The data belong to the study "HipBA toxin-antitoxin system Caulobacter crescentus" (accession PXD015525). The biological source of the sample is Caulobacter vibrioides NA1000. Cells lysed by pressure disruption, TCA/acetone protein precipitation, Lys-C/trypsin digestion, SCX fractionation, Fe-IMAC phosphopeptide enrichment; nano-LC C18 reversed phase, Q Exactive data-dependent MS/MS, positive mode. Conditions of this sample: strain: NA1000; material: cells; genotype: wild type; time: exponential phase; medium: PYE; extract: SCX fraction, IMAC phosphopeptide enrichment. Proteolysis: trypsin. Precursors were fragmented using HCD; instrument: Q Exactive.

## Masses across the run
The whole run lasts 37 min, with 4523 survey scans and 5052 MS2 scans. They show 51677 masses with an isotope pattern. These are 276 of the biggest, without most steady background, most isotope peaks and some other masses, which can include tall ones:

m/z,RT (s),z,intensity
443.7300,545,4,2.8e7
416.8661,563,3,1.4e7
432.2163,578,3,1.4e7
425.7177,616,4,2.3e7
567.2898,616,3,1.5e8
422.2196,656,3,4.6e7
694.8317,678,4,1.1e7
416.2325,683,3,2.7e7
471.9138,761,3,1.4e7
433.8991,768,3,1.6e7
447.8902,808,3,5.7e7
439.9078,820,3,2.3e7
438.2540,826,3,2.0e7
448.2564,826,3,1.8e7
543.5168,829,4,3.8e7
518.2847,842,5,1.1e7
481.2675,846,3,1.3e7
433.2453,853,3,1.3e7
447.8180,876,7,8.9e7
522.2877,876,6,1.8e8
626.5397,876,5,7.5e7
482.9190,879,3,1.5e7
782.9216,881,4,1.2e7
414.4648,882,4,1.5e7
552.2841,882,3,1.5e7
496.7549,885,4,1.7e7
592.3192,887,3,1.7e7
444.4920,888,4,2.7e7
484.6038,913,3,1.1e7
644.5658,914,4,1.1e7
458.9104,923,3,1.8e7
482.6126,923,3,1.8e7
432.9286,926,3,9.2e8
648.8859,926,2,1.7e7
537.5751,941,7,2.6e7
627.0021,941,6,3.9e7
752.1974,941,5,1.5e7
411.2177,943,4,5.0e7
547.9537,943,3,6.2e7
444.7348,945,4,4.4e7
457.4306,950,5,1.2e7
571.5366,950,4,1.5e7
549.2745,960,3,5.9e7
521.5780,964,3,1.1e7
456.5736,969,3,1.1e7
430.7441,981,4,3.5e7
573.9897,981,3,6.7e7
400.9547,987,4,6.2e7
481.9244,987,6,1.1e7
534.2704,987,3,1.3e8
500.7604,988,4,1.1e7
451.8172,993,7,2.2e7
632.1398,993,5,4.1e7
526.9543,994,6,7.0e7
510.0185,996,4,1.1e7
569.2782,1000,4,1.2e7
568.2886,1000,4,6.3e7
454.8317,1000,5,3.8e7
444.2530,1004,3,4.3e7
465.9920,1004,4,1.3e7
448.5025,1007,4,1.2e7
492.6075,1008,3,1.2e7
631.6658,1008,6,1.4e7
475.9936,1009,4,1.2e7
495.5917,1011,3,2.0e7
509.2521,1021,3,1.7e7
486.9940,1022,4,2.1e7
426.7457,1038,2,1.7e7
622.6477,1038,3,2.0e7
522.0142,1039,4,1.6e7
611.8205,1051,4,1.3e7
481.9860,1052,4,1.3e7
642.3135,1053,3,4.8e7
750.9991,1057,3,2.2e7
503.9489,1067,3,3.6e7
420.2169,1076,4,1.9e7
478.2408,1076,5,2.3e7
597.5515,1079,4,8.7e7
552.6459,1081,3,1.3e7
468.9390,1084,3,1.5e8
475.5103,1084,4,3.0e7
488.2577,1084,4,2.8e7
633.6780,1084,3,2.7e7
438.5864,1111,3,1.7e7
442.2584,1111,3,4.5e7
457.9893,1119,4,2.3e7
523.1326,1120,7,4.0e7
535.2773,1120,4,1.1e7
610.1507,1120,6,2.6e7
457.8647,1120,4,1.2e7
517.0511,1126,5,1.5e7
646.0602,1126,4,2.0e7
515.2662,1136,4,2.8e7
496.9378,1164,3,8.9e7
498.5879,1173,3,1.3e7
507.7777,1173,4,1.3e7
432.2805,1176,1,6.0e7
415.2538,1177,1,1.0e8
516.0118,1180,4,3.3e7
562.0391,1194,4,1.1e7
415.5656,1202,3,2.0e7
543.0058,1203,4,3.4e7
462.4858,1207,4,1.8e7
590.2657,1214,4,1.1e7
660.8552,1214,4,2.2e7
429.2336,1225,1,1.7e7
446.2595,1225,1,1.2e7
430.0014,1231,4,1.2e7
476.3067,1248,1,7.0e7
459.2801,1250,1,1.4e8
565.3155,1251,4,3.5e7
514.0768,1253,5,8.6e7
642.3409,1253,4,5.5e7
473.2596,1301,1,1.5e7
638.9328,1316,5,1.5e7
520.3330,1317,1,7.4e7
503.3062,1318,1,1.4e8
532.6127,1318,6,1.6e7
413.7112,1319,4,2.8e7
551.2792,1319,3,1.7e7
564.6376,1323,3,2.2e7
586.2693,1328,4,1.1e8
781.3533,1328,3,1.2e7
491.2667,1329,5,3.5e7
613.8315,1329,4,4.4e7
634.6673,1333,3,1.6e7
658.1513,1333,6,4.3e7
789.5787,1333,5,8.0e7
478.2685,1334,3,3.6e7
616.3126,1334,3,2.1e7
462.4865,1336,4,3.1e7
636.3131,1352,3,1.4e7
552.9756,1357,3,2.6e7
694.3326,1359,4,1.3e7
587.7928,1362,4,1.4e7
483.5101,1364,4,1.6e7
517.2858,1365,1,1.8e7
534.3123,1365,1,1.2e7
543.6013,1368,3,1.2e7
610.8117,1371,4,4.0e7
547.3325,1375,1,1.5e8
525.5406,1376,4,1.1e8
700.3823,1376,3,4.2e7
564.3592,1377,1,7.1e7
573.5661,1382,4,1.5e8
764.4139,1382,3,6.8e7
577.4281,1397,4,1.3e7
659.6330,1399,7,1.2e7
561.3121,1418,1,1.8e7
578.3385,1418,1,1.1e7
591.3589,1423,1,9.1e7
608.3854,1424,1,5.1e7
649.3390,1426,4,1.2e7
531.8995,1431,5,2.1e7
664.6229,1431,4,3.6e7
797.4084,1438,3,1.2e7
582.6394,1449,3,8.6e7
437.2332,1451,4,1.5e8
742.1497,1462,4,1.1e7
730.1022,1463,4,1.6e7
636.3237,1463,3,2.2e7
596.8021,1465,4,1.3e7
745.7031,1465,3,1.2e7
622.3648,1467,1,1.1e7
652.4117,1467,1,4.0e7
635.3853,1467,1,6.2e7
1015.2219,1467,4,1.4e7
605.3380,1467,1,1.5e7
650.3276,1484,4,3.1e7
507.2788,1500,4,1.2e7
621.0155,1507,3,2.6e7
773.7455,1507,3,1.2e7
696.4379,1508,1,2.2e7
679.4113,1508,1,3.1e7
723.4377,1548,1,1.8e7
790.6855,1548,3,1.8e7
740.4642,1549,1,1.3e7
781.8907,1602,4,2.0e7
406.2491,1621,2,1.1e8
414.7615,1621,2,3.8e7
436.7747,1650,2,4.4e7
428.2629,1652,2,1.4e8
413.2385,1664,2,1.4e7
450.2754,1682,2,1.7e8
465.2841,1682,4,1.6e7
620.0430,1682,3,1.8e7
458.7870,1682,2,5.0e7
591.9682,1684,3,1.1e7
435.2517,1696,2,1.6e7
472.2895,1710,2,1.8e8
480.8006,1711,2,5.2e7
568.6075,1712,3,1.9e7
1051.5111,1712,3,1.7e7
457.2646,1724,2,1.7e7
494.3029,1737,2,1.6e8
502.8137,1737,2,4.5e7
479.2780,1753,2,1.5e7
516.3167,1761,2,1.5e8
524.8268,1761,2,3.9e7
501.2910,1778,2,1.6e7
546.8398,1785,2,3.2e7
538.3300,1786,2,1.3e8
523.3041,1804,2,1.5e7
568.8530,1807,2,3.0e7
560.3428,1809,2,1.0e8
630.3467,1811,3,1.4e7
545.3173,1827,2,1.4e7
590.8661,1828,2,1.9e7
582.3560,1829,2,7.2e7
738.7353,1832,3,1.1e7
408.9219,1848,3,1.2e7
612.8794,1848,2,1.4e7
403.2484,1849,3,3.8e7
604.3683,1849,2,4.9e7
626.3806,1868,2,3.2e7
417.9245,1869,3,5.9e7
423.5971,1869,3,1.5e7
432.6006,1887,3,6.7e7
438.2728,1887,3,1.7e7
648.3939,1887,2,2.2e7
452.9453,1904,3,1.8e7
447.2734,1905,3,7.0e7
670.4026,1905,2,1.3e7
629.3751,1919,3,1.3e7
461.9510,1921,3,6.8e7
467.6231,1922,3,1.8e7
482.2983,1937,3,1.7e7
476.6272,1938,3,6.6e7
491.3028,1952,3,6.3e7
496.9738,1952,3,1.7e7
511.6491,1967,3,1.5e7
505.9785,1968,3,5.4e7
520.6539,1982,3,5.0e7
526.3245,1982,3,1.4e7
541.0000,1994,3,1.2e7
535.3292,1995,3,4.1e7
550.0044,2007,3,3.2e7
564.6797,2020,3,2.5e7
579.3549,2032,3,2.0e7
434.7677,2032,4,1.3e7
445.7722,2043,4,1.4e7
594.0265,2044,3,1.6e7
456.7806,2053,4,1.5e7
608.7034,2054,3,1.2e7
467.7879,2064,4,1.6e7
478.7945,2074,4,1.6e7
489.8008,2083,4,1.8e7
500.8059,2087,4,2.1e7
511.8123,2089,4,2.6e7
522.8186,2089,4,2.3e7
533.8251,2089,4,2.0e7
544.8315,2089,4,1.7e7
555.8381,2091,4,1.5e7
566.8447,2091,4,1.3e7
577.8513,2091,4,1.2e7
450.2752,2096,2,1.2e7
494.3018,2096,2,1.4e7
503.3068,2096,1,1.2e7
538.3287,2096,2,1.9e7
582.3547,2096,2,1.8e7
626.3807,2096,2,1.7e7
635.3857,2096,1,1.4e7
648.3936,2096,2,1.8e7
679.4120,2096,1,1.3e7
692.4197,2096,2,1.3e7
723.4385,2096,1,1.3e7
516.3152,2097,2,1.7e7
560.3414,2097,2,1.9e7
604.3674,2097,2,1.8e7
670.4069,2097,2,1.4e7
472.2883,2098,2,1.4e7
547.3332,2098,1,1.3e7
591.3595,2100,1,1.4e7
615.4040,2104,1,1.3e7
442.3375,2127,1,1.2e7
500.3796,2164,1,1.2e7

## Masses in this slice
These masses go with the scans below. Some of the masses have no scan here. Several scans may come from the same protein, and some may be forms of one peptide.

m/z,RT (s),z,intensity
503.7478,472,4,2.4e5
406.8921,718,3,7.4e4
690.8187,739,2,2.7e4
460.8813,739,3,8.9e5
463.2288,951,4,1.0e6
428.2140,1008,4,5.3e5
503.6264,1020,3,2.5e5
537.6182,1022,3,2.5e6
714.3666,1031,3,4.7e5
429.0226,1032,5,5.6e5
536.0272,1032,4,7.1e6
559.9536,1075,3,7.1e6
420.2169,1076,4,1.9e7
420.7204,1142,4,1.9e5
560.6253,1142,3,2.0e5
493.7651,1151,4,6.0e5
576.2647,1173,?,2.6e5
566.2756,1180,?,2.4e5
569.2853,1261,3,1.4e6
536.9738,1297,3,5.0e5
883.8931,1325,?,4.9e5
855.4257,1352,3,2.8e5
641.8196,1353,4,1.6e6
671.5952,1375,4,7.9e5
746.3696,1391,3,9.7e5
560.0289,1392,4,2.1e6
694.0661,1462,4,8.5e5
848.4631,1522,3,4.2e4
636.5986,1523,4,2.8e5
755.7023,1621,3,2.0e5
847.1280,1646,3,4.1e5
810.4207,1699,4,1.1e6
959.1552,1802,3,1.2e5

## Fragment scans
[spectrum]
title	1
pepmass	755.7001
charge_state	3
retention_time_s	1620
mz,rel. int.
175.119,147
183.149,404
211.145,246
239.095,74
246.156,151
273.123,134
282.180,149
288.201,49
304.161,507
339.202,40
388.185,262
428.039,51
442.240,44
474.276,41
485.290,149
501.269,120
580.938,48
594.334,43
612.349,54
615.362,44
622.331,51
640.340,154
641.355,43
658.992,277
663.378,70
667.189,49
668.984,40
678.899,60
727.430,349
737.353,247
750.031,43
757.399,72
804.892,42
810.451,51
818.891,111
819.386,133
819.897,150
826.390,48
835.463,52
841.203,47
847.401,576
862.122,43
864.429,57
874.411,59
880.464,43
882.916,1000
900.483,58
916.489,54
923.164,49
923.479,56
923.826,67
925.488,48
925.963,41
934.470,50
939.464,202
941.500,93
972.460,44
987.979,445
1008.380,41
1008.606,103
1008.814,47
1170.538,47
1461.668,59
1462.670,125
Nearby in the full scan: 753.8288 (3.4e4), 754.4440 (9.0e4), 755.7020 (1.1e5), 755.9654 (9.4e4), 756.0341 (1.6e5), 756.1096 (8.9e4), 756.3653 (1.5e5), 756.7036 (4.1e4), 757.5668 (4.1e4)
Putative IDs:
* [Formyl]-VYPIAGYGAMQVGAHRFDER (confidence 0.40)
Source protein: DUF4440 domain-containing protein (CCNA_00934, A0A0H3C5Z6), if the peptide is right
What each peak is:
ion	m/z
y1	175.119
y2	304.161
y13^2+	737.353
y14^2+	818.891
y15^2+	847.401
y16^2+	882.916
y17^2+	939.464
y18^2+	987.979
y18^3+	658.992
b3	388.185
b4	501.269
y16-NH3^2+	874.411
b2-H2O	273.123
b18-H2O^2+	972.460
precursor-NH3^3+	750.031
int. PI-CO	183.149
int. PI	211.145
int. PIA	282.180
int. PIAG	339.202
y14^2+ 13C	819.386

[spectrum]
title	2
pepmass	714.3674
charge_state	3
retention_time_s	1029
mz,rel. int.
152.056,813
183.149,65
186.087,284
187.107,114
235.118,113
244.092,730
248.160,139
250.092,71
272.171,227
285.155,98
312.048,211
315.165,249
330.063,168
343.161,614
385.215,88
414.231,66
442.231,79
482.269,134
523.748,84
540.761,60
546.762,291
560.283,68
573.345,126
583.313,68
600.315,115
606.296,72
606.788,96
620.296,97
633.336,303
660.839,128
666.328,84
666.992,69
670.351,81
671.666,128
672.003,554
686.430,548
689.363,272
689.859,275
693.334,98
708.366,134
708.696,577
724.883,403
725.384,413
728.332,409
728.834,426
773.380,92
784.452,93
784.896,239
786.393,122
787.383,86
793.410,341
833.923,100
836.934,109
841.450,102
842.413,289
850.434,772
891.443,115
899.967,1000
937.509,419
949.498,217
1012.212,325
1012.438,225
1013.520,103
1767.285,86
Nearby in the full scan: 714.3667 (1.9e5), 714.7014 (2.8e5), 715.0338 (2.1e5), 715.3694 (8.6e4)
Putative IDs:
* GGEVVNHAGRDFTDIGVRGGK (confidence 0.99)
Source protein: Dihydroorotase (CCNA_00392, A0A0H3C5S1)
What each peak is:
ion	m/z
y6	573.345
y7	686.430
y13^2+	689.363
y14^2+	724.883
y15^2+	793.410
y16^2+	850.434
y17^2+	899.967
y18^2+	949.498
y18^3+	633.336
b3	244.092
b4	343.161
b5	442.231
b7	693.334
b11^2+	546.762
b12^2+	620.296
b14^2+	728.332
y2-NH3	187.107
y15-NH3^2+	784.896
a4	315.165
a5	414.231
precursor-H2O^3+	708.366
precursor-NH3^3+	708.696
y13^2+ 13C	689.859
y14^2+ 13C	725.384
b14^2+ 13C	728.834

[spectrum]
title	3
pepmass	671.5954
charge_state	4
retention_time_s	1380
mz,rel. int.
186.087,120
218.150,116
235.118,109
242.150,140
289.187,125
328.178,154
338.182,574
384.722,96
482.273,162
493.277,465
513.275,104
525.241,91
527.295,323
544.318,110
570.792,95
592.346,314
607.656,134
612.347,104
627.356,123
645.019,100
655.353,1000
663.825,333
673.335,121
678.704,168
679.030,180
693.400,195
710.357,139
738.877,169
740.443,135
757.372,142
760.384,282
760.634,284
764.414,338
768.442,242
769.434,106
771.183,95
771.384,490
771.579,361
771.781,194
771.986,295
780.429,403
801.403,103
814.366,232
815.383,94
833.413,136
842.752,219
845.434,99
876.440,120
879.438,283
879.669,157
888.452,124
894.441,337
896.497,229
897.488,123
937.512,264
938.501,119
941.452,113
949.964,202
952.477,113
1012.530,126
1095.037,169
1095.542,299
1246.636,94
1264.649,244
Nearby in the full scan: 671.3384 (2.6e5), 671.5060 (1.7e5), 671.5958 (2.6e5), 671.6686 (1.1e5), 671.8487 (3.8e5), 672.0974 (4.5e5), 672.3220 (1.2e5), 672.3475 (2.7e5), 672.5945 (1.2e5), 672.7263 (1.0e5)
Putative IDs:
* GREALQIQWAEHPTASQSTVGFAAK (confidence 0.99)
Source protein: Membrane-bound aldehyde dehydrogenase, large subunit (CCNA_02352, A0A0H3CA84)
What each peak is:
ion	m/z
y2	218.150
y3	289.187
y5	493.277
y6	592.346
y7	693.400
y8	780.429
y13	1264.649
y16^2+	801.403
y17^2+	894.441
b5	527.295
b6	655.353
b6^2+	328.178
b7	768.442
b7^2+	384.722
b8	896.497
b12^2+	710.357
b16^2+	888.452
b17^2+	952.477
y13-H2O	1246.636
y15-NH3^2+	757.372
y18-NH3^2+	949.964
b16-H2O^2+	879.438
a6	627.356
a7	740.443
int. HP	235.118
int. LQ	242.150

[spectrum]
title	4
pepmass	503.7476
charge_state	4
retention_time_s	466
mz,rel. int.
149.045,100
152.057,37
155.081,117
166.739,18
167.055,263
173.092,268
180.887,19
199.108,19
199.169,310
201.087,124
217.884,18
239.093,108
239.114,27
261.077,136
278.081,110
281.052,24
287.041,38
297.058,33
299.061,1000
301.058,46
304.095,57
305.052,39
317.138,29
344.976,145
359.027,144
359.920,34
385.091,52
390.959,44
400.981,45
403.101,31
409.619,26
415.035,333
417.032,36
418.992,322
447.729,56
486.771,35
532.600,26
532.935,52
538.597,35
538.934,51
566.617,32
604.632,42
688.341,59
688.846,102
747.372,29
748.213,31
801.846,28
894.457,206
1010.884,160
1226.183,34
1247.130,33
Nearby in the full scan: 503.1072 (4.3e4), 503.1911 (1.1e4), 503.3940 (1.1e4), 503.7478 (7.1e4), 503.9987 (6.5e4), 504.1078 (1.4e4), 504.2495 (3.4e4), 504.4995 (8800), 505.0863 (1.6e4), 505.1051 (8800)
Putative IDs:
* AEPTHTPQQQPNDQHRK (confidence 0.50)
Source protein: Uncharacterized protein (CCNA_03970, A0A0H3IWJ9), if the peptide is right
What each peak is:
ion	m/z
y7	894.457
y7^2+	447.729
y11^2+	688.341
y13^3+	538.597
y15^3+	604.632
b2	201.087
a2	173.092
y13^3+ 13C	538.934

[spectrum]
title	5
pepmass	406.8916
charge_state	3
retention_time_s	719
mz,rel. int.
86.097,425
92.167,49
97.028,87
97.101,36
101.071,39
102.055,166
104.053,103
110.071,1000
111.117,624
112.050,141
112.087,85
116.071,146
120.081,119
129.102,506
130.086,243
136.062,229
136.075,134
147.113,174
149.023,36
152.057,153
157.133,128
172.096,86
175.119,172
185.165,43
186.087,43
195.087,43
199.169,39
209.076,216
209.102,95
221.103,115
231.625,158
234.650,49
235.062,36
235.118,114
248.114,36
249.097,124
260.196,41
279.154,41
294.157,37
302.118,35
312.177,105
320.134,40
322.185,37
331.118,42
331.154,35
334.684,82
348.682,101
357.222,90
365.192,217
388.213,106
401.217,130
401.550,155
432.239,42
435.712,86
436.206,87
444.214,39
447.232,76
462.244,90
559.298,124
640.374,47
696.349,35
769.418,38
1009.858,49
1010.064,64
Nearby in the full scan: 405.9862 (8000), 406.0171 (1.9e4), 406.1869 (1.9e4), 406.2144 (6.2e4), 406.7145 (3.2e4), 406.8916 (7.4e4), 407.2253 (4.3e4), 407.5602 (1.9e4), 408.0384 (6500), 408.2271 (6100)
Putative IDs:
* QHALETAHALK (confidence 0.99)
Source protein: 2-dehydro-3-deoxyphosphooctonate aldolase (kdsA, B8H5A9)
What each peak is:
ion	m/z
y1	147.113
y2	260.196
y4^2+	234.650
y6	640.374
y7	769.418
y1-H2O	129.102
y1-NH3	130.086
y6-NH3^2+	312.177
b2-H2O	248.114
b2-NH3	249.097
b3-NH3	320.134
b4-H2O	432.239
b8-H2O^2+	435.712
b8-NH3^2+	436.206
a1	101.071
precursor-NH3^3+	401.217
int. HAL	322.185
immonium L/I	86.097
immonium E	102.055
immonium H	110.071
precursor-NH3^3+ 13C	401.550

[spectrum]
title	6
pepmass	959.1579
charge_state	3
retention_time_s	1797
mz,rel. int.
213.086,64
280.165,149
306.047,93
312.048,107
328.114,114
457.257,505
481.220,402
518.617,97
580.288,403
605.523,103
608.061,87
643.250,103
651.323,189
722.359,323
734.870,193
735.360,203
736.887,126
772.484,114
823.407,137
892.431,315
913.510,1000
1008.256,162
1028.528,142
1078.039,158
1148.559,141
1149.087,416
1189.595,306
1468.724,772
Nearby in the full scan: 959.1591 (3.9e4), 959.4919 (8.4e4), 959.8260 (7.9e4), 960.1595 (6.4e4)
Putative IDs:
* [Formyl]-IAMHVAATSPLSLSPDDLDPAAIEREK (confidence 0.40)
Source protein: Elongation factor Ts (tsf, B8GWS2), if the peptide is right
What each peak is:
ion	m/z
y8	913.510
y8^2+	457.257
y9	1028.528
y13	1468.724
y13^2+	734.870
b4	481.220
b5	580.288
b6	651.323
b7	722.359
b8	823.407
b9-H2O	892.431
b12-H2O	1189.595
b23-H2O^2+	1149.087
int. PD	213.086
int. PDD	328.114

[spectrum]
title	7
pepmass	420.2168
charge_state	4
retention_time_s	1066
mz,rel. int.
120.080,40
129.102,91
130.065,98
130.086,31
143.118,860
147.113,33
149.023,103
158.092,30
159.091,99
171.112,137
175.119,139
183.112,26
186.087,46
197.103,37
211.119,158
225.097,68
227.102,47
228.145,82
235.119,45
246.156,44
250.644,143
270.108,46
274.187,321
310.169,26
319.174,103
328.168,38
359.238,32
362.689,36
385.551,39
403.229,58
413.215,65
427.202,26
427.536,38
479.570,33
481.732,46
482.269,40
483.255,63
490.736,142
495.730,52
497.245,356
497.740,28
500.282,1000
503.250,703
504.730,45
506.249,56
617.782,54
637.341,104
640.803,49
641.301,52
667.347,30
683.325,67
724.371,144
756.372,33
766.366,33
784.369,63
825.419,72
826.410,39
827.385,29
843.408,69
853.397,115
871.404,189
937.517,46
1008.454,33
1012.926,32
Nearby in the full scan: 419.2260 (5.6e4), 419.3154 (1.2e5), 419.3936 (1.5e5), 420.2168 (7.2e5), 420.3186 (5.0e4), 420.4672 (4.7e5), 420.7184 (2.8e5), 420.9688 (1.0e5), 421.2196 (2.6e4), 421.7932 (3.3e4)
Putative IDs:
* GLARPGDWTSHPEVR (confidence 0.99)
Source protein: Dihydroorotase (CCNA_00392, A0A0H3C5S1)
What each peak is:
ion	m/z
y1	175.119
y2	274.187
y3	403.229
y4	500.282
y4^2+	250.644
y5	637.341
y5^2+	319.174
y6	724.371
y6^2+	362.689
y7	825.419
y7^2+	413.215
y8^2+	506.249
y11^2+	640.803
y11^3+	427.536
y12^3+	479.570
y13^3+	503.250
b2	171.112
b7	667.347
y1-NH3	158.092
y4-H2O	482.269
y4-NH3	483.255
y5-H2O^2+	310.169
y8-H2O^2+	497.245
y8-NH3^2+	497.740
a2	143.118
int. SH-CO	197.103
int. SH	225.097
int. PE	227.102
int. AR	228.145
int. HP	235.119
int. PGD	270.108
immonium W	159.091
y11^2+ 13C	641.301

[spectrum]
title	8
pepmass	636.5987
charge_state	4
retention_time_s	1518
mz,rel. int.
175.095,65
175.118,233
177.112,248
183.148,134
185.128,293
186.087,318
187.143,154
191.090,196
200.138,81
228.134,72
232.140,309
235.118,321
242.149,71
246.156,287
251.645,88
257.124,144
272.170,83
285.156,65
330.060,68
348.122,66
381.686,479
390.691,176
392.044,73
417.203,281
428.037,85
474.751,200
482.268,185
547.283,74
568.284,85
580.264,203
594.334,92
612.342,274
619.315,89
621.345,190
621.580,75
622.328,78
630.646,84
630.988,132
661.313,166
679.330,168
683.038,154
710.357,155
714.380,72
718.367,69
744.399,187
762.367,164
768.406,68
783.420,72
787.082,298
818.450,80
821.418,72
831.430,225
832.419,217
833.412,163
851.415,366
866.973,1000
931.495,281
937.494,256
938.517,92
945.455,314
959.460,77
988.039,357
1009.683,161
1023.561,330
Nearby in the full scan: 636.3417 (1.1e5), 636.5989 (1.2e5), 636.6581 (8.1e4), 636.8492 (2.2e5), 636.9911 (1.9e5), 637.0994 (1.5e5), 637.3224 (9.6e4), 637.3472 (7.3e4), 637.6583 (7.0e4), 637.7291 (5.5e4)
Putative IDs:
* AIGAGQALEPHAQRIEQILVTDGR (confidence 0.90)
Source protein: 2-polyprenyl-6-methoxyphenol hydroxylase (CCNA_00106, A0A0H3C4H9)
What each peak is:
ion	m/z
y1	175.118
y2	232.140
y5	547.283
y14^2+	818.450
y15^2+	866.973
y16^2+	931.495
y17^2+	988.039
y18^2+	1023.561
y20^3+	744.399
y22^3+	787.082
b2	185.128
b3	242.149
int. GAG	186.087
int. AGQ	257.124
Another precursor seems to contribute: HHAAYVTALNGLLNGDDK, charge 3, m/z 636.99; its peaks: b5 580.264, y6 661.313, b6 679.330, b8 851.415, y9 945.455

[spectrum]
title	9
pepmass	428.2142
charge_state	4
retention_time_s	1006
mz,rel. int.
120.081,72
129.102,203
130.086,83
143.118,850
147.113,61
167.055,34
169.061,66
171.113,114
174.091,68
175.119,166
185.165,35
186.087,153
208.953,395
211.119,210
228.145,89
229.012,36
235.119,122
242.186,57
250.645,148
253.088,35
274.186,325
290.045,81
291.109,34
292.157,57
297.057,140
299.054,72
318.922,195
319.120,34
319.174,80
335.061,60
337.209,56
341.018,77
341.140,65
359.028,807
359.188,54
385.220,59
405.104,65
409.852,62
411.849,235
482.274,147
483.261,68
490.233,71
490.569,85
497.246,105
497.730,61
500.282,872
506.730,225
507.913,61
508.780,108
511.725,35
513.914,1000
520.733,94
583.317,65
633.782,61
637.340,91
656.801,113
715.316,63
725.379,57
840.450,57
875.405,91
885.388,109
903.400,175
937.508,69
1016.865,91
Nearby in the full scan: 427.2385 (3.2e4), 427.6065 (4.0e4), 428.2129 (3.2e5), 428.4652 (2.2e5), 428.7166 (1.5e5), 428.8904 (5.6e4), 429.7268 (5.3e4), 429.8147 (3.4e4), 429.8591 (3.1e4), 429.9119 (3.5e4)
Relative to scan 7, the neutral mass is about 31.99 Da heavier. The peaks in common include scan 7's b2, y1, y2, y4, y4^2+, y5 and y5^2+. Moved by the same mass, divided by the ion's charge: scan 7's y11^2+ to 656.801, y12^3+ to 490.233, y13^3+ to 513.914.
Putative IDs:
* GLARPGDW[Dioxidation]TSHPEVR (confidence 0.80)
Source protein: Dihydroorotase (CCNA_00392, A0A0H3C5S1), if the peptide is right
What each peak is:
ion	m/z
y1	175.119
y2	274.186
y4	500.282
y4^2+	250.645
y5	637.340
y5^2+	319.174
y11^2+	656.801
y12^3+	490.233
y13^3+	513.914
b2	171.113
y3-H2O	385.220
y4-H2O	482.274
y4-NH3	483.261
a2	143.118
int. AR	228.145
int. HP	235.119
y12^3+ 13C	490.569

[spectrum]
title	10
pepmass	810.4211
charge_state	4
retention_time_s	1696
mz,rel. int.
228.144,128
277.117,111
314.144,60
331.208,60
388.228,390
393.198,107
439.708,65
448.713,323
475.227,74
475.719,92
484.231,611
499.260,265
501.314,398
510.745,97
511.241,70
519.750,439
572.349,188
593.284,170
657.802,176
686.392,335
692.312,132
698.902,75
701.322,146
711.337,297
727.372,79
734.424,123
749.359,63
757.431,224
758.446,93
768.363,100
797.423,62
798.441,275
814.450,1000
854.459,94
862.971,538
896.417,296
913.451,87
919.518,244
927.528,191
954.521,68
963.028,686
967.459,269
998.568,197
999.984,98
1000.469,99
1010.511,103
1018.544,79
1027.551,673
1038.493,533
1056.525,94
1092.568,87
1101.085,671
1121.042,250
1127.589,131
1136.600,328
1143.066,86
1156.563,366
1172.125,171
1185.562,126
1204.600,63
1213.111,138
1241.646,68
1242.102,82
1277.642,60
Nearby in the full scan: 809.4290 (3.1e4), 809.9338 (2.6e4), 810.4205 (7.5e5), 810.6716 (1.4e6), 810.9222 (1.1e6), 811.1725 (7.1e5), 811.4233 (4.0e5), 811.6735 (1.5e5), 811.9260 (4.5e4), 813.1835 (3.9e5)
Putative IDs:
* ARPSSPDGQAAFESIEQARLEAIGANALGGVR (confidence 0.99)
Source protein: Cobaltochelatase subunit CobT (CCNA_00708, A0A0H3C7M1)
What each peak is:
ion	m/z
y3	331.208
y4	388.228
y5	501.314
y6	572.349
y7	686.392
y8	757.431
y9	814.450
y10	927.528
y11	998.568
y14^2+	698.902
y15^2+	734.424
y16^2+	798.441
y17^2+	862.971
y18^2+	919.518
y19^2+	963.028
y20^2+	1027.551
y21^2+	1101.085
y22^2+	1136.600
y23^2+	1172.125
b2	228.144
b5	499.260
b7	711.337
b8	768.363
b9	896.417
b9^2+	448.713
b10	967.459
b10^2+	484.231
b11	1038.493
b11^2+	519.750
b12	1185.562
b12^2+	593.284
b13^2+	657.802
b14^2+	701.322
b19^2+	999.984
b20^2+	1056.525
b21^2+	1121.042
b22^2+	1156.563
b23^2+	1213.111
b27^3+	913.451
y9-NH3	797.423
y17-NH3^2+	854.459
y19-NH3^2+	954.521
y20-H2O^2+	1018.544
y21-NH3^2+	1092.568
y22-H2O^2+	1127.589
b9-H2O^2+	439.708
b10-H2O^2+	475.227
b10-NH3^2+	475.719
b11-H2O^2+	510.745
b11-NH3^2+	511.241
b14-H2O^2+	692.312
b23-NH3^2+	1204.600
int. FE	277.117
int. GANA	314.144

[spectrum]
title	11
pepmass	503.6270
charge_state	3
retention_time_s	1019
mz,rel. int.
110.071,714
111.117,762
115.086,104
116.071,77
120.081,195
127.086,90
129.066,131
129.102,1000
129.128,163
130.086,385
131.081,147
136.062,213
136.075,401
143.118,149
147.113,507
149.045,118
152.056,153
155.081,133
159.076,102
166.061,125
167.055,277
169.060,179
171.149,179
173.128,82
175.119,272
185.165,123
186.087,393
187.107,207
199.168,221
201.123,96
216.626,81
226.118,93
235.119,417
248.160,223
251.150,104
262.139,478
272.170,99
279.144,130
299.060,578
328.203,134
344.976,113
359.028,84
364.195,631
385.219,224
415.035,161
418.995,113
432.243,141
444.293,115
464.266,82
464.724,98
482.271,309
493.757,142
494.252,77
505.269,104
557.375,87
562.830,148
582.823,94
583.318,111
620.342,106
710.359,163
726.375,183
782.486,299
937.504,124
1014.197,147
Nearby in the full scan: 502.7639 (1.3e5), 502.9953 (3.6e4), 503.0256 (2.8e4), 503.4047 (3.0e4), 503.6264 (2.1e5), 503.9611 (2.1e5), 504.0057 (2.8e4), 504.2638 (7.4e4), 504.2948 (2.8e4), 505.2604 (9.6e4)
Putative IDs:
* IRDARDPQLVIGR (confidence 0.99)
Source protein: Aldose 1-epimerase (CCNA_01485, A0A0H3C7G5)
What each peak is:
ion	m/z
y1	175.119
y4	444.293
y5	557.375
y7	782.486
y10^2+	562.830
y11^2+	620.342
b3	385.219
b6^2+	364.195
b10^2+	582.823
b2-NH3^2+	127.086
b6-NH3	710.359

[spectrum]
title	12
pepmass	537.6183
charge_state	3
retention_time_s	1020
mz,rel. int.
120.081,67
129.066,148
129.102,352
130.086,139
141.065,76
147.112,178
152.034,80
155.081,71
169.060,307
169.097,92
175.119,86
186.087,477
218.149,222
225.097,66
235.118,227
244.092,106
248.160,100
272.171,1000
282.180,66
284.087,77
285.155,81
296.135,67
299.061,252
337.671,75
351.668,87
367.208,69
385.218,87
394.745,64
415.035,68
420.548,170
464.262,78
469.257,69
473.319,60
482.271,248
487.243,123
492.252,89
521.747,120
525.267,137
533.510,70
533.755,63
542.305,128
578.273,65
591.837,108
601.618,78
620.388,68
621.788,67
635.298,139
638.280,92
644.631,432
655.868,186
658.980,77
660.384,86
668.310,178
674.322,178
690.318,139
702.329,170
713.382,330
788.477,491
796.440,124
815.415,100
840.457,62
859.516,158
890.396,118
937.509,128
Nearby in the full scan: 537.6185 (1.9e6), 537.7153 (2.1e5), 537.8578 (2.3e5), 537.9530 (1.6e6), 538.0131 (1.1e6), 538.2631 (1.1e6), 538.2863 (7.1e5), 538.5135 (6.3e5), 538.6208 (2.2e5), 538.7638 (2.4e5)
Putative IDs:
* GQDGAVSHAPAFLGRK (confidence 0.99)
Source protein: DUF4167 domain-containing protein (CCNA_00920, A0A0H3C6N5)
What each peak is:
ion	m/z
y1	147.112
y4	473.319
y5	620.388
y7	788.477
y7^2+	394.745
y8	859.516
y10^2+	542.305
y11^2+	591.837
y13^2+	655.868
y14^2+	713.382
b2	186.087
y1-H2O	129.102
y1-NH3	130.086
b2-NH3	169.060
b3-NH3	284.087
int. DGA	244.092
int. SHA	296.135
immonium F	120.081

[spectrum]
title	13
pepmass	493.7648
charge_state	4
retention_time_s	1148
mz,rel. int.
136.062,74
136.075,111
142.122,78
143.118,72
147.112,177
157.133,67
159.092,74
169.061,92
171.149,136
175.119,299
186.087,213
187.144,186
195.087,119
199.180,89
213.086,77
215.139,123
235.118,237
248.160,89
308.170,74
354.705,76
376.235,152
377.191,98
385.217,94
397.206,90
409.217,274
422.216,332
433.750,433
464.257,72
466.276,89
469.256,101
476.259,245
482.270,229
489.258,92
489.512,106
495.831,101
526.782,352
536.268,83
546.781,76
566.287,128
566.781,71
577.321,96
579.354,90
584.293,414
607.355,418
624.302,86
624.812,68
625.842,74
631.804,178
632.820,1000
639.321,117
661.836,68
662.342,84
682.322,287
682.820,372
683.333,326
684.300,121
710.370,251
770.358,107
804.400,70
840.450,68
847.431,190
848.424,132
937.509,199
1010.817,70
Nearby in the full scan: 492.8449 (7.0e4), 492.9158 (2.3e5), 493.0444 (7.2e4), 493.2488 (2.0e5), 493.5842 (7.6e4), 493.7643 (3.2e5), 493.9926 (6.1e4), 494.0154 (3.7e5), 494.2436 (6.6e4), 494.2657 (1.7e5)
Putative IDs:
* HGLSVLTPDADDRAIVHR (confidence 0.99)
Source protein: Aspartate racemase (CCNA_03387, A0A0H3CBG5)
What each peak is:
ion	m/z
y1	175.119
y6^2+	376.235
y7^2+	433.750
y9^2+	526.782
y10^2+	584.293
y11^2+	632.820
y11^3+	422.216
b2	195.087
b3	308.170
b6	607.355
b7^2+	354.705
y11-NH3^2+	624.302
b4-H2O	377.191
b5-H2O	476.259
precursor-H2O^4+	489.258
int. LT-CO	187.144
int. PD	213.086
int. LT	215.139
precursor-H2O^4+ 13C	489.512

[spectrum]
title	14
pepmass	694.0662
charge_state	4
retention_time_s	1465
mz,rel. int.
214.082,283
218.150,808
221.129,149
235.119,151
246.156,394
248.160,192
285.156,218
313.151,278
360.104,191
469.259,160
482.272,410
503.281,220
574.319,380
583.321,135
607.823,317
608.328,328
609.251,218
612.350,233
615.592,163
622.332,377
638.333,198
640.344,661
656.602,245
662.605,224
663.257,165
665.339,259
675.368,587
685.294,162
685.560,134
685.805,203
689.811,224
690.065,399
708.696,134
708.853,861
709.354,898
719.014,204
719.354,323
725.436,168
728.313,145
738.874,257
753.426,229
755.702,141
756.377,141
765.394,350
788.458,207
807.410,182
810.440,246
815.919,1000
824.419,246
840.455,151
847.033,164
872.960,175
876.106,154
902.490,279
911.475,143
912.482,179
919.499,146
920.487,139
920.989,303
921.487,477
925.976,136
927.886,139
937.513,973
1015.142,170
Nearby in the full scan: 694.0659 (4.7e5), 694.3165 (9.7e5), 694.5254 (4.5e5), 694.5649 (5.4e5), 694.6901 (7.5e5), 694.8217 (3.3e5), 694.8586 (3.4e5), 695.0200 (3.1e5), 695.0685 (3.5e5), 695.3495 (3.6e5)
Putative IDs:
* EDDMQHDFYRPGGWHNLTAGLDAK (confidence 0.90)
Source protein: Membrane-bound aldehyde dehydrogenase, large subunit (CCNA_02352, A0A0H3CA84)
What each peak is:
ion	m/z
y2	218.150
y5	503.281
y6	574.319
y7	675.368
y8	788.458
y9	902.490
y19^3+	719.014
b3	360.104
b16^3+	662.605
precursor-NH3^4+	689.811
precursor-NH3^4+ 13C	690.065
y19^3+ 13C	719.354

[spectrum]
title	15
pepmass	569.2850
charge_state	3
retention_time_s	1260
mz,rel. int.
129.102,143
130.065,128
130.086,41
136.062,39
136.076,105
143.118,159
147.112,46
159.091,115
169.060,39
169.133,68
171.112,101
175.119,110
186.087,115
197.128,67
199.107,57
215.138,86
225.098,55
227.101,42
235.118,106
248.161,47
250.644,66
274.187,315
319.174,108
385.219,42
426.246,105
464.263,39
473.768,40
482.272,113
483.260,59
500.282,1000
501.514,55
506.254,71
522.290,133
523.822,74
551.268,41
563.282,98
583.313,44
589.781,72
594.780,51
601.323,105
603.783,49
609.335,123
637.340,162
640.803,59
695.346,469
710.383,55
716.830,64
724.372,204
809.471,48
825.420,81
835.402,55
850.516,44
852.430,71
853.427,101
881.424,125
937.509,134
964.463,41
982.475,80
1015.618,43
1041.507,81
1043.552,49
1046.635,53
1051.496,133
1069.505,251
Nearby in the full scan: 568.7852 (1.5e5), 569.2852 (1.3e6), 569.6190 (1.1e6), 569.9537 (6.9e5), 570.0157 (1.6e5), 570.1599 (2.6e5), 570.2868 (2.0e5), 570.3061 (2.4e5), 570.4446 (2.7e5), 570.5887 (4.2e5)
Compared with scan 7, this peptide measures about 28.00 Da heavier. Shared peaks include scan 7's y4, y4^2+, y5, y5^2+, y6, y7, y8^2+ and y11^2+. Moved by the same mass: scan 7's b2 to 199.107, b7 to 695.346.
Putative IDs:
* [Formyl]-GLARPGDWTSHPEVR (confidence 0.75)
Source protein: Dihydroorotase (CCNA_00392, A0A0H3C5S1), if the peptide is right
What each peak is:
ion	m/z
y1	175.119
y2	274.187
y4	500.282
y4^2+	250.644
y5	637.340
y5^2+	319.174
y6	724.372
y7	825.420
y8^2+	506.254
y11^2+	640.803
b2	199.107
b4	426.246
b7	695.346
b8	881.424
b9	982.475
b10	1069.505
b11^2+	603.783
b13^2+	716.830
y3-H2O	385.219
y4-H2O	482.272
y4-NH3	483.260
b9-H2O	964.463
b10-H2O	1051.496
b11-H2O^2+	594.780
a2	171.112
a10	1041.507
precursor-H2O^3+	563.282
precursor^2+	853.427
int. SH	225.098
int. PE	227.101
int. HP	235.118
immonium W	159.091

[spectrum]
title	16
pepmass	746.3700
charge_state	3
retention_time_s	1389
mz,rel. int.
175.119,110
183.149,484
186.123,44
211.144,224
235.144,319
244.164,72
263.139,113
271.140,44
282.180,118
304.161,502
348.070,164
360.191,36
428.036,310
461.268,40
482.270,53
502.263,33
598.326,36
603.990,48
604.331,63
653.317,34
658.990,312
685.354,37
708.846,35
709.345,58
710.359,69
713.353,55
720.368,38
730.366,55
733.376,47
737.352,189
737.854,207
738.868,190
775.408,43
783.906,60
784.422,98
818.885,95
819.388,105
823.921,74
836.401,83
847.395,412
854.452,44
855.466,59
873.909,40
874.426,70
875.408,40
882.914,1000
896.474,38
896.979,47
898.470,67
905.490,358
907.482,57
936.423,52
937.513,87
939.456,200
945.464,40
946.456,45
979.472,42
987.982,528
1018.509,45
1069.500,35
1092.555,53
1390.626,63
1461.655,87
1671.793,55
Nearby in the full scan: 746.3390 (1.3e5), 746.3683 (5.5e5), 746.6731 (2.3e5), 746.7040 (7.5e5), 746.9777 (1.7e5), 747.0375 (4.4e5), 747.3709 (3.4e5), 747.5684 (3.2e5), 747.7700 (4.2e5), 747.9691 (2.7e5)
Putative IDs:
* VYPIAGYGAMQVGAHRFDER (confidence 0.99)
Source protein: DUF4440 domain-containing protein (CCNA_00934, A0A0H3C5Z6)
What each peak is:
ion	m/z
y1	175.119
y2	304.161
y12^2+	708.846
y13^2+	737.352
y14^2+	818.885
y15^2+	847.395
y16^2+	882.914
y17^2+	939.456
y18^2+	987.982
y18^3+	658.990
b2	263.139
b3	360.191
y16-H2O^2+	873.909
y18-NH3^2+	979.472
a2	235.144
int. PI-CO	183.149
int. PI	211.144
int. PIA	282.180
int. PIAGY	502.263
y12^2+ 13C	709.345
y13^2+ 13C	737.854
y14^2+ 13C	819.388

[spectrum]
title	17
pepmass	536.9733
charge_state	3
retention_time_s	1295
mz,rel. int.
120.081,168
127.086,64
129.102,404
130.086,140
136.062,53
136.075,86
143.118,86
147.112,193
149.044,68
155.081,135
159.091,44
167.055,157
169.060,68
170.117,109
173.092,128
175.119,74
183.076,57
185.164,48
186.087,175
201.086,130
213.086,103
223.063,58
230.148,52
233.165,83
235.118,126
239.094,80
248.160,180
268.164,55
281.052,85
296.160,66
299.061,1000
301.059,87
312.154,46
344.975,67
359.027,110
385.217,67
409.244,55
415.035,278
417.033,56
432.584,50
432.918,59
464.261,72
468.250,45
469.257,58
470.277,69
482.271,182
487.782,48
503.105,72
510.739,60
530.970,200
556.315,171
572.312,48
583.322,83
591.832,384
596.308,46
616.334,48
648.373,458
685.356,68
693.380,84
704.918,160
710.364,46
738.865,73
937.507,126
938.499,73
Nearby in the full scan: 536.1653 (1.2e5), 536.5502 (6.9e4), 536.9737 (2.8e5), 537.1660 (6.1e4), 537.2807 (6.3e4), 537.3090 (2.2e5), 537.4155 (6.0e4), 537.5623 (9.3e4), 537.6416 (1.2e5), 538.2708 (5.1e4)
Putative IDs:
* EAILAHRLEQSLTK (confidence 0.99)
Source protein: Penicillin-binding protein 1A (pbpY, A0A0H3C958)
What each peak is:
ion	m/z
y1	147.112
y2	248.160
y8^2+	487.782
y9^2+	556.315
y10^2+	591.832
y11^2+	648.373
y11^3+	432.584
y12^2+	704.918
y12^3+	470.277
b2	201.086
y1-H2O	129.102
y1-NH3	130.086
y2-H2O	230.148
y10-NH3^2+	583.322
b2-H2O	183.076
b3-H2O	296.160
b4-H2O	409.244
b10-H2O^2+	572.312
a2	173.092
precursor-H2O^3+	530.970
y11^3+ 13C	432.918

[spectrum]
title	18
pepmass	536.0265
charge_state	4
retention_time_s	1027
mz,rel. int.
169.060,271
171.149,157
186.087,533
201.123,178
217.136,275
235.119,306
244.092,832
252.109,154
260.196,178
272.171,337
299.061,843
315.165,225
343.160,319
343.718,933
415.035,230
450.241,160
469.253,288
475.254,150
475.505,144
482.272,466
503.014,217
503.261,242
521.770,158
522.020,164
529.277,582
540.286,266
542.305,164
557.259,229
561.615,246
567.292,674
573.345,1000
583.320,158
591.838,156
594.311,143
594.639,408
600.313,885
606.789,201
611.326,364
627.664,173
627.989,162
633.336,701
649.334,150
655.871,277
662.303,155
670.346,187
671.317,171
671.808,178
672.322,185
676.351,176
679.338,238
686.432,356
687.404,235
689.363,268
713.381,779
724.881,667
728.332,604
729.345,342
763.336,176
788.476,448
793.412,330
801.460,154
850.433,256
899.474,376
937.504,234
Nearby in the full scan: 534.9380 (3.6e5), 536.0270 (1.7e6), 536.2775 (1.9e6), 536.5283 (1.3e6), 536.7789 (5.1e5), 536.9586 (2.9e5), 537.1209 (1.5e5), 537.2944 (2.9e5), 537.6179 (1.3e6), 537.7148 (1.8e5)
The same neutral mass as scan 2, at another charge and at about the same time. Recurring here: that scan's b14^2+, y6, y7, y13^2+, y14^2+, y15^2+, y16^2+ and y18^3+.
Putative IDs:
* GGEVVNHAGRDFTDIGVRGGK (confidence 0.99)
Source protein: Dihydroorotase (CCNA_00392, A0A0H3C5S1)
What each peak is:
ion	m/z
y6	573.345
y7	686.432
y7^2+	343.718
y8	801.460
y13^2+	689.363
y14^2+	724.881
y15^2+	793.412
y15^3+	529.277
y16^2+	850.433
y16^3+	567.292
y17^3+	600.313
y18^3+	633.336
y18^4+	475.254
y19^3+	676.351
y20^4+	521.770
b3	244.092
b4	343.160
b14^2+	728.332
b13-NH3^2+	662.303
a4	315.165
int. NH	252.109
y18^4+ 13C	475.505
y20^4+ 13C	522.020

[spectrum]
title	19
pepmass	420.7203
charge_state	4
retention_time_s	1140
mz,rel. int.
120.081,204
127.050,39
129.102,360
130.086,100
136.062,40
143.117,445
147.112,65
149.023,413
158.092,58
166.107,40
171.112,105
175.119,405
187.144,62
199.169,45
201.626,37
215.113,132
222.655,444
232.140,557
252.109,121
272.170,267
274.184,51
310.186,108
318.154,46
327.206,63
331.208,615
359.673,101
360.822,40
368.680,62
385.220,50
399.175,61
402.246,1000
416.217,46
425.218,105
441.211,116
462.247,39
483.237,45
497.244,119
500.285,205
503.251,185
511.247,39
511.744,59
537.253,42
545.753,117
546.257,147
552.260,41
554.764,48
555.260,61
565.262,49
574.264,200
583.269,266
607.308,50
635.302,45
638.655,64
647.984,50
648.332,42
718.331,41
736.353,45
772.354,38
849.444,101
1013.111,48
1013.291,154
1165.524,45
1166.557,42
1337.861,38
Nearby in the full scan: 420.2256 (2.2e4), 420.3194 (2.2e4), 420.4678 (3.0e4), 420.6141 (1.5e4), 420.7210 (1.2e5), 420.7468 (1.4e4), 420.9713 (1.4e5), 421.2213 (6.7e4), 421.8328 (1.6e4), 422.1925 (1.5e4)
Putative IDs:
* SGARRTMFEELAGVR (confidence 0.85)
Source protein: Ribosomal RNA small subunit methyltransferase I (rsmI, A0A258DFG2)
What each peak is:
ion	m/z
y1	175.119
y2	274.184
y3	331.208
y3^2+	166.107
y4	402.246
y4^2+	201.626
b10	1165.524
b10^2+	583.269
y1-NH3	158.092
y4-NH3	385.220
b2-H2O	127.050
b10-H2O^2+	574.264
precursor-H2O^4+	416.217
immonium F	120.081

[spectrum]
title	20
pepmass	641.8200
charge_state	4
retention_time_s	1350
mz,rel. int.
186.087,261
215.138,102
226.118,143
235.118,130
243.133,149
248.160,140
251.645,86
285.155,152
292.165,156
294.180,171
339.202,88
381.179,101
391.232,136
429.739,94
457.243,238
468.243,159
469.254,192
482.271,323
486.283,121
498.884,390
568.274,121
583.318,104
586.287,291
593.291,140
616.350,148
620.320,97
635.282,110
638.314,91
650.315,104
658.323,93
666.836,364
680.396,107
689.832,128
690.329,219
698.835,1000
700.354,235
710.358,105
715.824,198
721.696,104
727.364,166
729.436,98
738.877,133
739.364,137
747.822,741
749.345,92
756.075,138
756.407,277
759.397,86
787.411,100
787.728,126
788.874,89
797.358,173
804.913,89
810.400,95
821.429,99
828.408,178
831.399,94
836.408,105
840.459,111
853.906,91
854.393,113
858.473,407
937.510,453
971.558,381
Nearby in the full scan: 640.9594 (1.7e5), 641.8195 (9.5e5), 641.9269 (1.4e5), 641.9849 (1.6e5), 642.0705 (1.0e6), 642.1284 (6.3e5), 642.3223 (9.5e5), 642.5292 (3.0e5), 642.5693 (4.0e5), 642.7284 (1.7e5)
Putative IDs:
* YKVPQLEIVPNS[Phospho]AEERLHSM[Oxidation]K (confidence 0.85)
* YKVPQLEIVPNSAEERLHS[Phospho]M[Oxidation]K (confidence 0.10)
The peaks do not settle the modification site.
Source protein: Alpha-S1-casein (CSN1S1, P02662, Bos taurus), a common contaminant
What each peak is (top candidate):
ion	m/z
y3	381.179
y6	787.411
y12^2+	747.822
y12^3+	498.884
y13^2+	797.358
y14^2+	853.906
y16^3+	650.315
b2	292.165
b3	391.232
b5	616.350
b6	729.436
b7	858.473
b7^2+	429.739
b8	971.558
b8^2+	486.283
y10-H3PO4^2+	593.291
y12-H3PO4^2+	698.835
y12-CH4SO^2+	715.824
y14-H3PO4^2+	804.913
b7-H2O	840.459
int. PQL	339.202
int. PQLE	468.243
int. PQLEIV	680.396

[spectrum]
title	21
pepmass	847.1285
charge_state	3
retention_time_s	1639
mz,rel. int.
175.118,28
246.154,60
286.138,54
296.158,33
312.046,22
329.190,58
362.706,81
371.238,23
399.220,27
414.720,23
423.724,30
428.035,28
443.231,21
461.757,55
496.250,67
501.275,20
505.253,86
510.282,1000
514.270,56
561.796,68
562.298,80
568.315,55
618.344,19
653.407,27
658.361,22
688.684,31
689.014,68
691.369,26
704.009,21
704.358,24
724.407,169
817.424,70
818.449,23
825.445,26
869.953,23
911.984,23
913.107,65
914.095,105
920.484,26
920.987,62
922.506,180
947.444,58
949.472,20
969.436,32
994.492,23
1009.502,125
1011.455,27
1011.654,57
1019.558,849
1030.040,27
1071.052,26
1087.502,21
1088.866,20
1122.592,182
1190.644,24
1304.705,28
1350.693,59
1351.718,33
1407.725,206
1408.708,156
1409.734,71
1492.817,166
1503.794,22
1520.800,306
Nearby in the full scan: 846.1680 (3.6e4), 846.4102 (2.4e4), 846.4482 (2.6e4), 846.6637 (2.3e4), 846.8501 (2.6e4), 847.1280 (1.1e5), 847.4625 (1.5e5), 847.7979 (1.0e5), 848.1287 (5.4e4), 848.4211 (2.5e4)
Putative IDs:
* RLTPYNTYLIDGLPPTPIANPGR (confidence 0.99)
Source protein: Endolytic murein transglycosylase (mltG, A0A0H3C7B6)
What each peak is:
ion	m/z
y1	175.118
y3	329.190
y4	443.231
y5	514.270
y7	724.407
y7^2+	362.706
y8	825.445
y9	922.506
y9^2+	461.757
y10	1019.558
y10^2+	510.282
y13	1304.705
b3	371.238
b7^2+	423.724
b8	1009.502
b8^2+	505.253
b9	1122.592
b9^2+	561.796
b10^2+	618.344
b11	1350.693
b12	1407.725
b12^2+	704.358
b13	1520.800
y10-H2O^2+	501.275
b7-H2O^2+	414.720
b8-H2O^2+	496.250
b13-NH3	1503.794
int. IDG	286.138
int. PPT	296.158
int. LIDG	399.220
b9^2+ 13C	562.298

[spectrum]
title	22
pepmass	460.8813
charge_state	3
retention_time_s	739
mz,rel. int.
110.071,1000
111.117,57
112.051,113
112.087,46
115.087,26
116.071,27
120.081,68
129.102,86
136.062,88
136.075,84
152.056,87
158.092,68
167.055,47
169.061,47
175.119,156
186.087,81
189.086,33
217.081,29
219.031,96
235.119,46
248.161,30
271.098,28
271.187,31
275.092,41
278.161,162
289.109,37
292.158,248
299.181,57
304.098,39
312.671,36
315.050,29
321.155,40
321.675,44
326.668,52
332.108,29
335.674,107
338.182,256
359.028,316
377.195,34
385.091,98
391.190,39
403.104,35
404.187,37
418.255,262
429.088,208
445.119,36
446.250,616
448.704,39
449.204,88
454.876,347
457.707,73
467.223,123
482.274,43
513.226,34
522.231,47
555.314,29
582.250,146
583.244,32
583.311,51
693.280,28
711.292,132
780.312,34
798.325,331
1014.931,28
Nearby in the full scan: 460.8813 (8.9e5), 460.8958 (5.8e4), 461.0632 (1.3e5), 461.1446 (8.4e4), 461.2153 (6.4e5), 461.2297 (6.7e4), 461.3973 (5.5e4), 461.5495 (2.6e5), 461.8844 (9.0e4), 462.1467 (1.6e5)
Putative IDs:
* RAAFHSEDEYR (confidence 0.99)
Source protein: Dihydroorotase (CCNA_00392, A0A0H3C5S1)
What each peak is:
ion	m/z
y1	175.119
y2	338.182
y3	467.223
y4	582.250
y5	711.292
y6	798.325
b3	299.181
b4	446.250
b5	583.311
b5^2+	292.158
b6^2+	335.674
b8^2+	457.707
b9^2+	522.231
y1-NH3	158.092
y2-NH3	321.155
y5-H2O	693.280
y6-H2O	780.312
b6-H2O^2+	326.668
b7-H2O^2+	391.190
b8-H2O^2+	448.704
b9-H2O^2+	513.226
a3	271.187
a4	418.255
a5	555.314
precursor-H2O^3+	454.876
int. SE-CO	189.086
int. SE	217.081
int. SED	332.108
immonium H	110.071
immonium R-NH3	112.087
immonium F	120.081
immonium Y	136.075

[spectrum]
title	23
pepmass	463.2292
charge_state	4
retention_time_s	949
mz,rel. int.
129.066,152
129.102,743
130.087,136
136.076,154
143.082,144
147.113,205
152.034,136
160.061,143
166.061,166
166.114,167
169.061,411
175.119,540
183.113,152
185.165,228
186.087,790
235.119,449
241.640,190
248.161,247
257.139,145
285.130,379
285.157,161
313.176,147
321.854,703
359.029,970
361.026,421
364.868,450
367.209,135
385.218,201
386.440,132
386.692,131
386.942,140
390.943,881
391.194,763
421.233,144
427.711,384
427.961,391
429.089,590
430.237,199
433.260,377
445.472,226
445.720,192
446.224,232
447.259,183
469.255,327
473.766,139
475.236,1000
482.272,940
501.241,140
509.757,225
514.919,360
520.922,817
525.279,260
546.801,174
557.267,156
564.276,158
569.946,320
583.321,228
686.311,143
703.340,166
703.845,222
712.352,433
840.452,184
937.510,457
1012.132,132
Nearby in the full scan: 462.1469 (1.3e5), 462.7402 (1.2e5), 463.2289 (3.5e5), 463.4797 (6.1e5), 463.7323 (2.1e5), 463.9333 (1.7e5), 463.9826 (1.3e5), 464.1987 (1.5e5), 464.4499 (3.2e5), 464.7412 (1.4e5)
Putative IDs:
* AAFHSEDEYRLAERR (confidence 0.99)
Source protein: Dihydroorotase (CCNA_00392, A0A0H3C5S1)
What each peak is:
ion	m/z
y1	175.119
y2^2+	166.114
y7^2+	482.272
y7^3+	321.854
y8^2+	546.801
y8^3+	364.868
y10^3+	446.224
y11^2+	712.352
y11^3+	475.236
y12^3+	520.922
y12^4+	390.943
y13^3+	569.946
y13^4+	427.711
y14^4+	445.472
b2	143.082
y7-NH3^2+	473.766
y11-H2O^2+	703.340
y11-NH3^2+	703.845
immonium Y	136.076
y12^4+ 13C	391.194
y13^4+ 13C	427.961
y14^4+ 13C	445.720

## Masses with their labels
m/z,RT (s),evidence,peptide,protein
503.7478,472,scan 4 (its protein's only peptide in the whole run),AEPTHTPQQQPNDQHRK (uncertain),"Uncharacterized protein (A0A0H3IWJ9), if the peptide is right (rests on one peptide)"
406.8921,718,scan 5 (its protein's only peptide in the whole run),QHALETAHALK,kdsA (rests on one peptide)
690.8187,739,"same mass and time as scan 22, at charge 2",RAAFHSEDEYR,Dihydroorotase (A0A0H3C5S1)
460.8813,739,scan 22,RAAFHSEDEYR,Dihydroorotase (A0A0H3C5S1)
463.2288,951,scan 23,AAFHSEDEYRLAERR,Dihydroorotase (A0A0H3C5S1)
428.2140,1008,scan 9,GLARPGDW[Dioxidation]TSHPEVR (uncertain),"Dihydroorotase (A0A0H3C5S1), if the peptide is right"
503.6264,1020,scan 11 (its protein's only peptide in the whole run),IRDARDPQLVIGR,Aldose 1-epimerase (A0A0H3C7G5) (rests on one peptide)
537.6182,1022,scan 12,GQDGAVSHAPAFLGRK,DUF4167 domain-containing protein (A0A0H3C6N5)
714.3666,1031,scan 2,GGEVVNHAGRDFTDIGVRGGK,Dihydroorotase (A0A0H3C5S1)
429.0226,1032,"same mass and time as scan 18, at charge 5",GGEVVNHAGRDFTDIGVRGGK,Dihydroorotase (A0A0H3C5S1)
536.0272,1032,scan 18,GGEVVNHAGRDFTDIGVRGGK,Dihydroorotase (A0A0H3C5S1)
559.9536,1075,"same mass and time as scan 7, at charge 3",GLARPGDWTSHPEVR,Dihydroorotase (A0A0H3C5S1)
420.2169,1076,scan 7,GLARPGDWTSHPEVR,Dihydroorotase (A0A0H3C5S1)
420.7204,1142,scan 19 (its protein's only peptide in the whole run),SGARRTMFEELAGVR,rsmI (rests on one peptide)
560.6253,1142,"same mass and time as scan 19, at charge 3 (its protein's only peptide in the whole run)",SGARRTMFEELAGVR,rsmI (rests on one peptide)
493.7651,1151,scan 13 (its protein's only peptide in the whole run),HGLSVLTPDADDRAIVHR,Aspartate racemase (A0A0H3CBG5) (rests on one peptide)
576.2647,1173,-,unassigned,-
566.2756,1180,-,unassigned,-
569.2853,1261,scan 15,[Formyl]-GLARPGDWTSHPEVR (uncertain),"Dihydroorotase (A0A0H3C5S1), if the peptide is right"
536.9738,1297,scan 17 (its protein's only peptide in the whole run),EAILAHRLEQSLTK,pbpY (rests on one peptide)
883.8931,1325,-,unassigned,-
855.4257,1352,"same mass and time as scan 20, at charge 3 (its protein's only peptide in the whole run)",YKVPQLEIVPNS[Phospho]AEERLHSM[Oxidation]K (site uncertain),"CSN1S1 of Bos taurus, a contaminant (rests on one peptide)"
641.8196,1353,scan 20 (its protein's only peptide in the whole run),YKVPQLEIVPNS[Phospho]AEERLHSM[Oxidation]K (site uncertain),"CSN1S1 of Bos taurus, a contaminant (rests on one peptide)"
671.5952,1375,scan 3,GREALQIQWAEHPTASQSTVGFAAK,"Membrane-bound aldehyde dehydrogenase, large subunit (A0A0H3CA84)"
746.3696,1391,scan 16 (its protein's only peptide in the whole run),VYPIAGYGAMQVGAHRFDER,DUF4440 domain-containing protein (A0A0H3C5Z6) (rests on one peptide)
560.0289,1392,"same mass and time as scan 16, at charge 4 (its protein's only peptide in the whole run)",VYPIAGYGAMQVGAHRFDER,DUF4440 domain-containing protein (A0A0H3C5Z6) (rests on one peptide)
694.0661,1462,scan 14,EDDMQHDFYRPGGWHNLTAGLDAK,"Membrane-bound aldehyde dehydrogenase, large subunit (A0A0H3CA84)"
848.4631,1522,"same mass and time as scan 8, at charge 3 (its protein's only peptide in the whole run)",AIGAGQALEPHAQRIEQILVTDGR,2-polyprenyl-6-methoxyphenol hydroxylase (A0A0H3C4H9) (rests on one peptide)
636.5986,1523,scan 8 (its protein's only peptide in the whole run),AIGAGQALEPHAQRIEQILVTDGR,2-polyprenyl-6-methoxyphenol hydroxylase (A0A0H3C4H9) (rests on one peptide)
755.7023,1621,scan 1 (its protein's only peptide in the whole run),[Formyl]-VYPIAGYGAMQVGAHRFDER (only a guess),"DUF4440 domain-containing protein (A0A0H3C5Z6), if the peptide is right (rests on one peptide)"
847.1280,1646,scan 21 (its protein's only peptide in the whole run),RLTPYNTYLIDGLPPTPIANPGR,mltG (rests on one peptide)
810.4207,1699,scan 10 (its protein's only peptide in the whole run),ARPSSPDGQAAFESIEQARLEAIGANALGGVR,Cobaltochelatase subunit CobT (A0A0H3C7M1) (rests on one peptide)
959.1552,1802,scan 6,[Formyl]-IAMHVAATSPLSLSPDDLDPAAIEREK (only a guess),"tsf, if the peptide is right"

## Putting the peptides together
- Scans 2, 7, 18, 22 and 23: 4 peptides of Dihydroorotase (CCNA_00392, A0A0H3C5S1). These scans cover residues 11-31 and 177-207 of its 444 residues. Scans 9 and 15 may belong here too.
- Scans 3 and 14: 2 peptides of Membrane-bound aldehyde dehydrogenase, large subunit (CCNA_02352, A0A0H3CA84). These scans cover residues 279-303 and 429-452 of its 724 residues.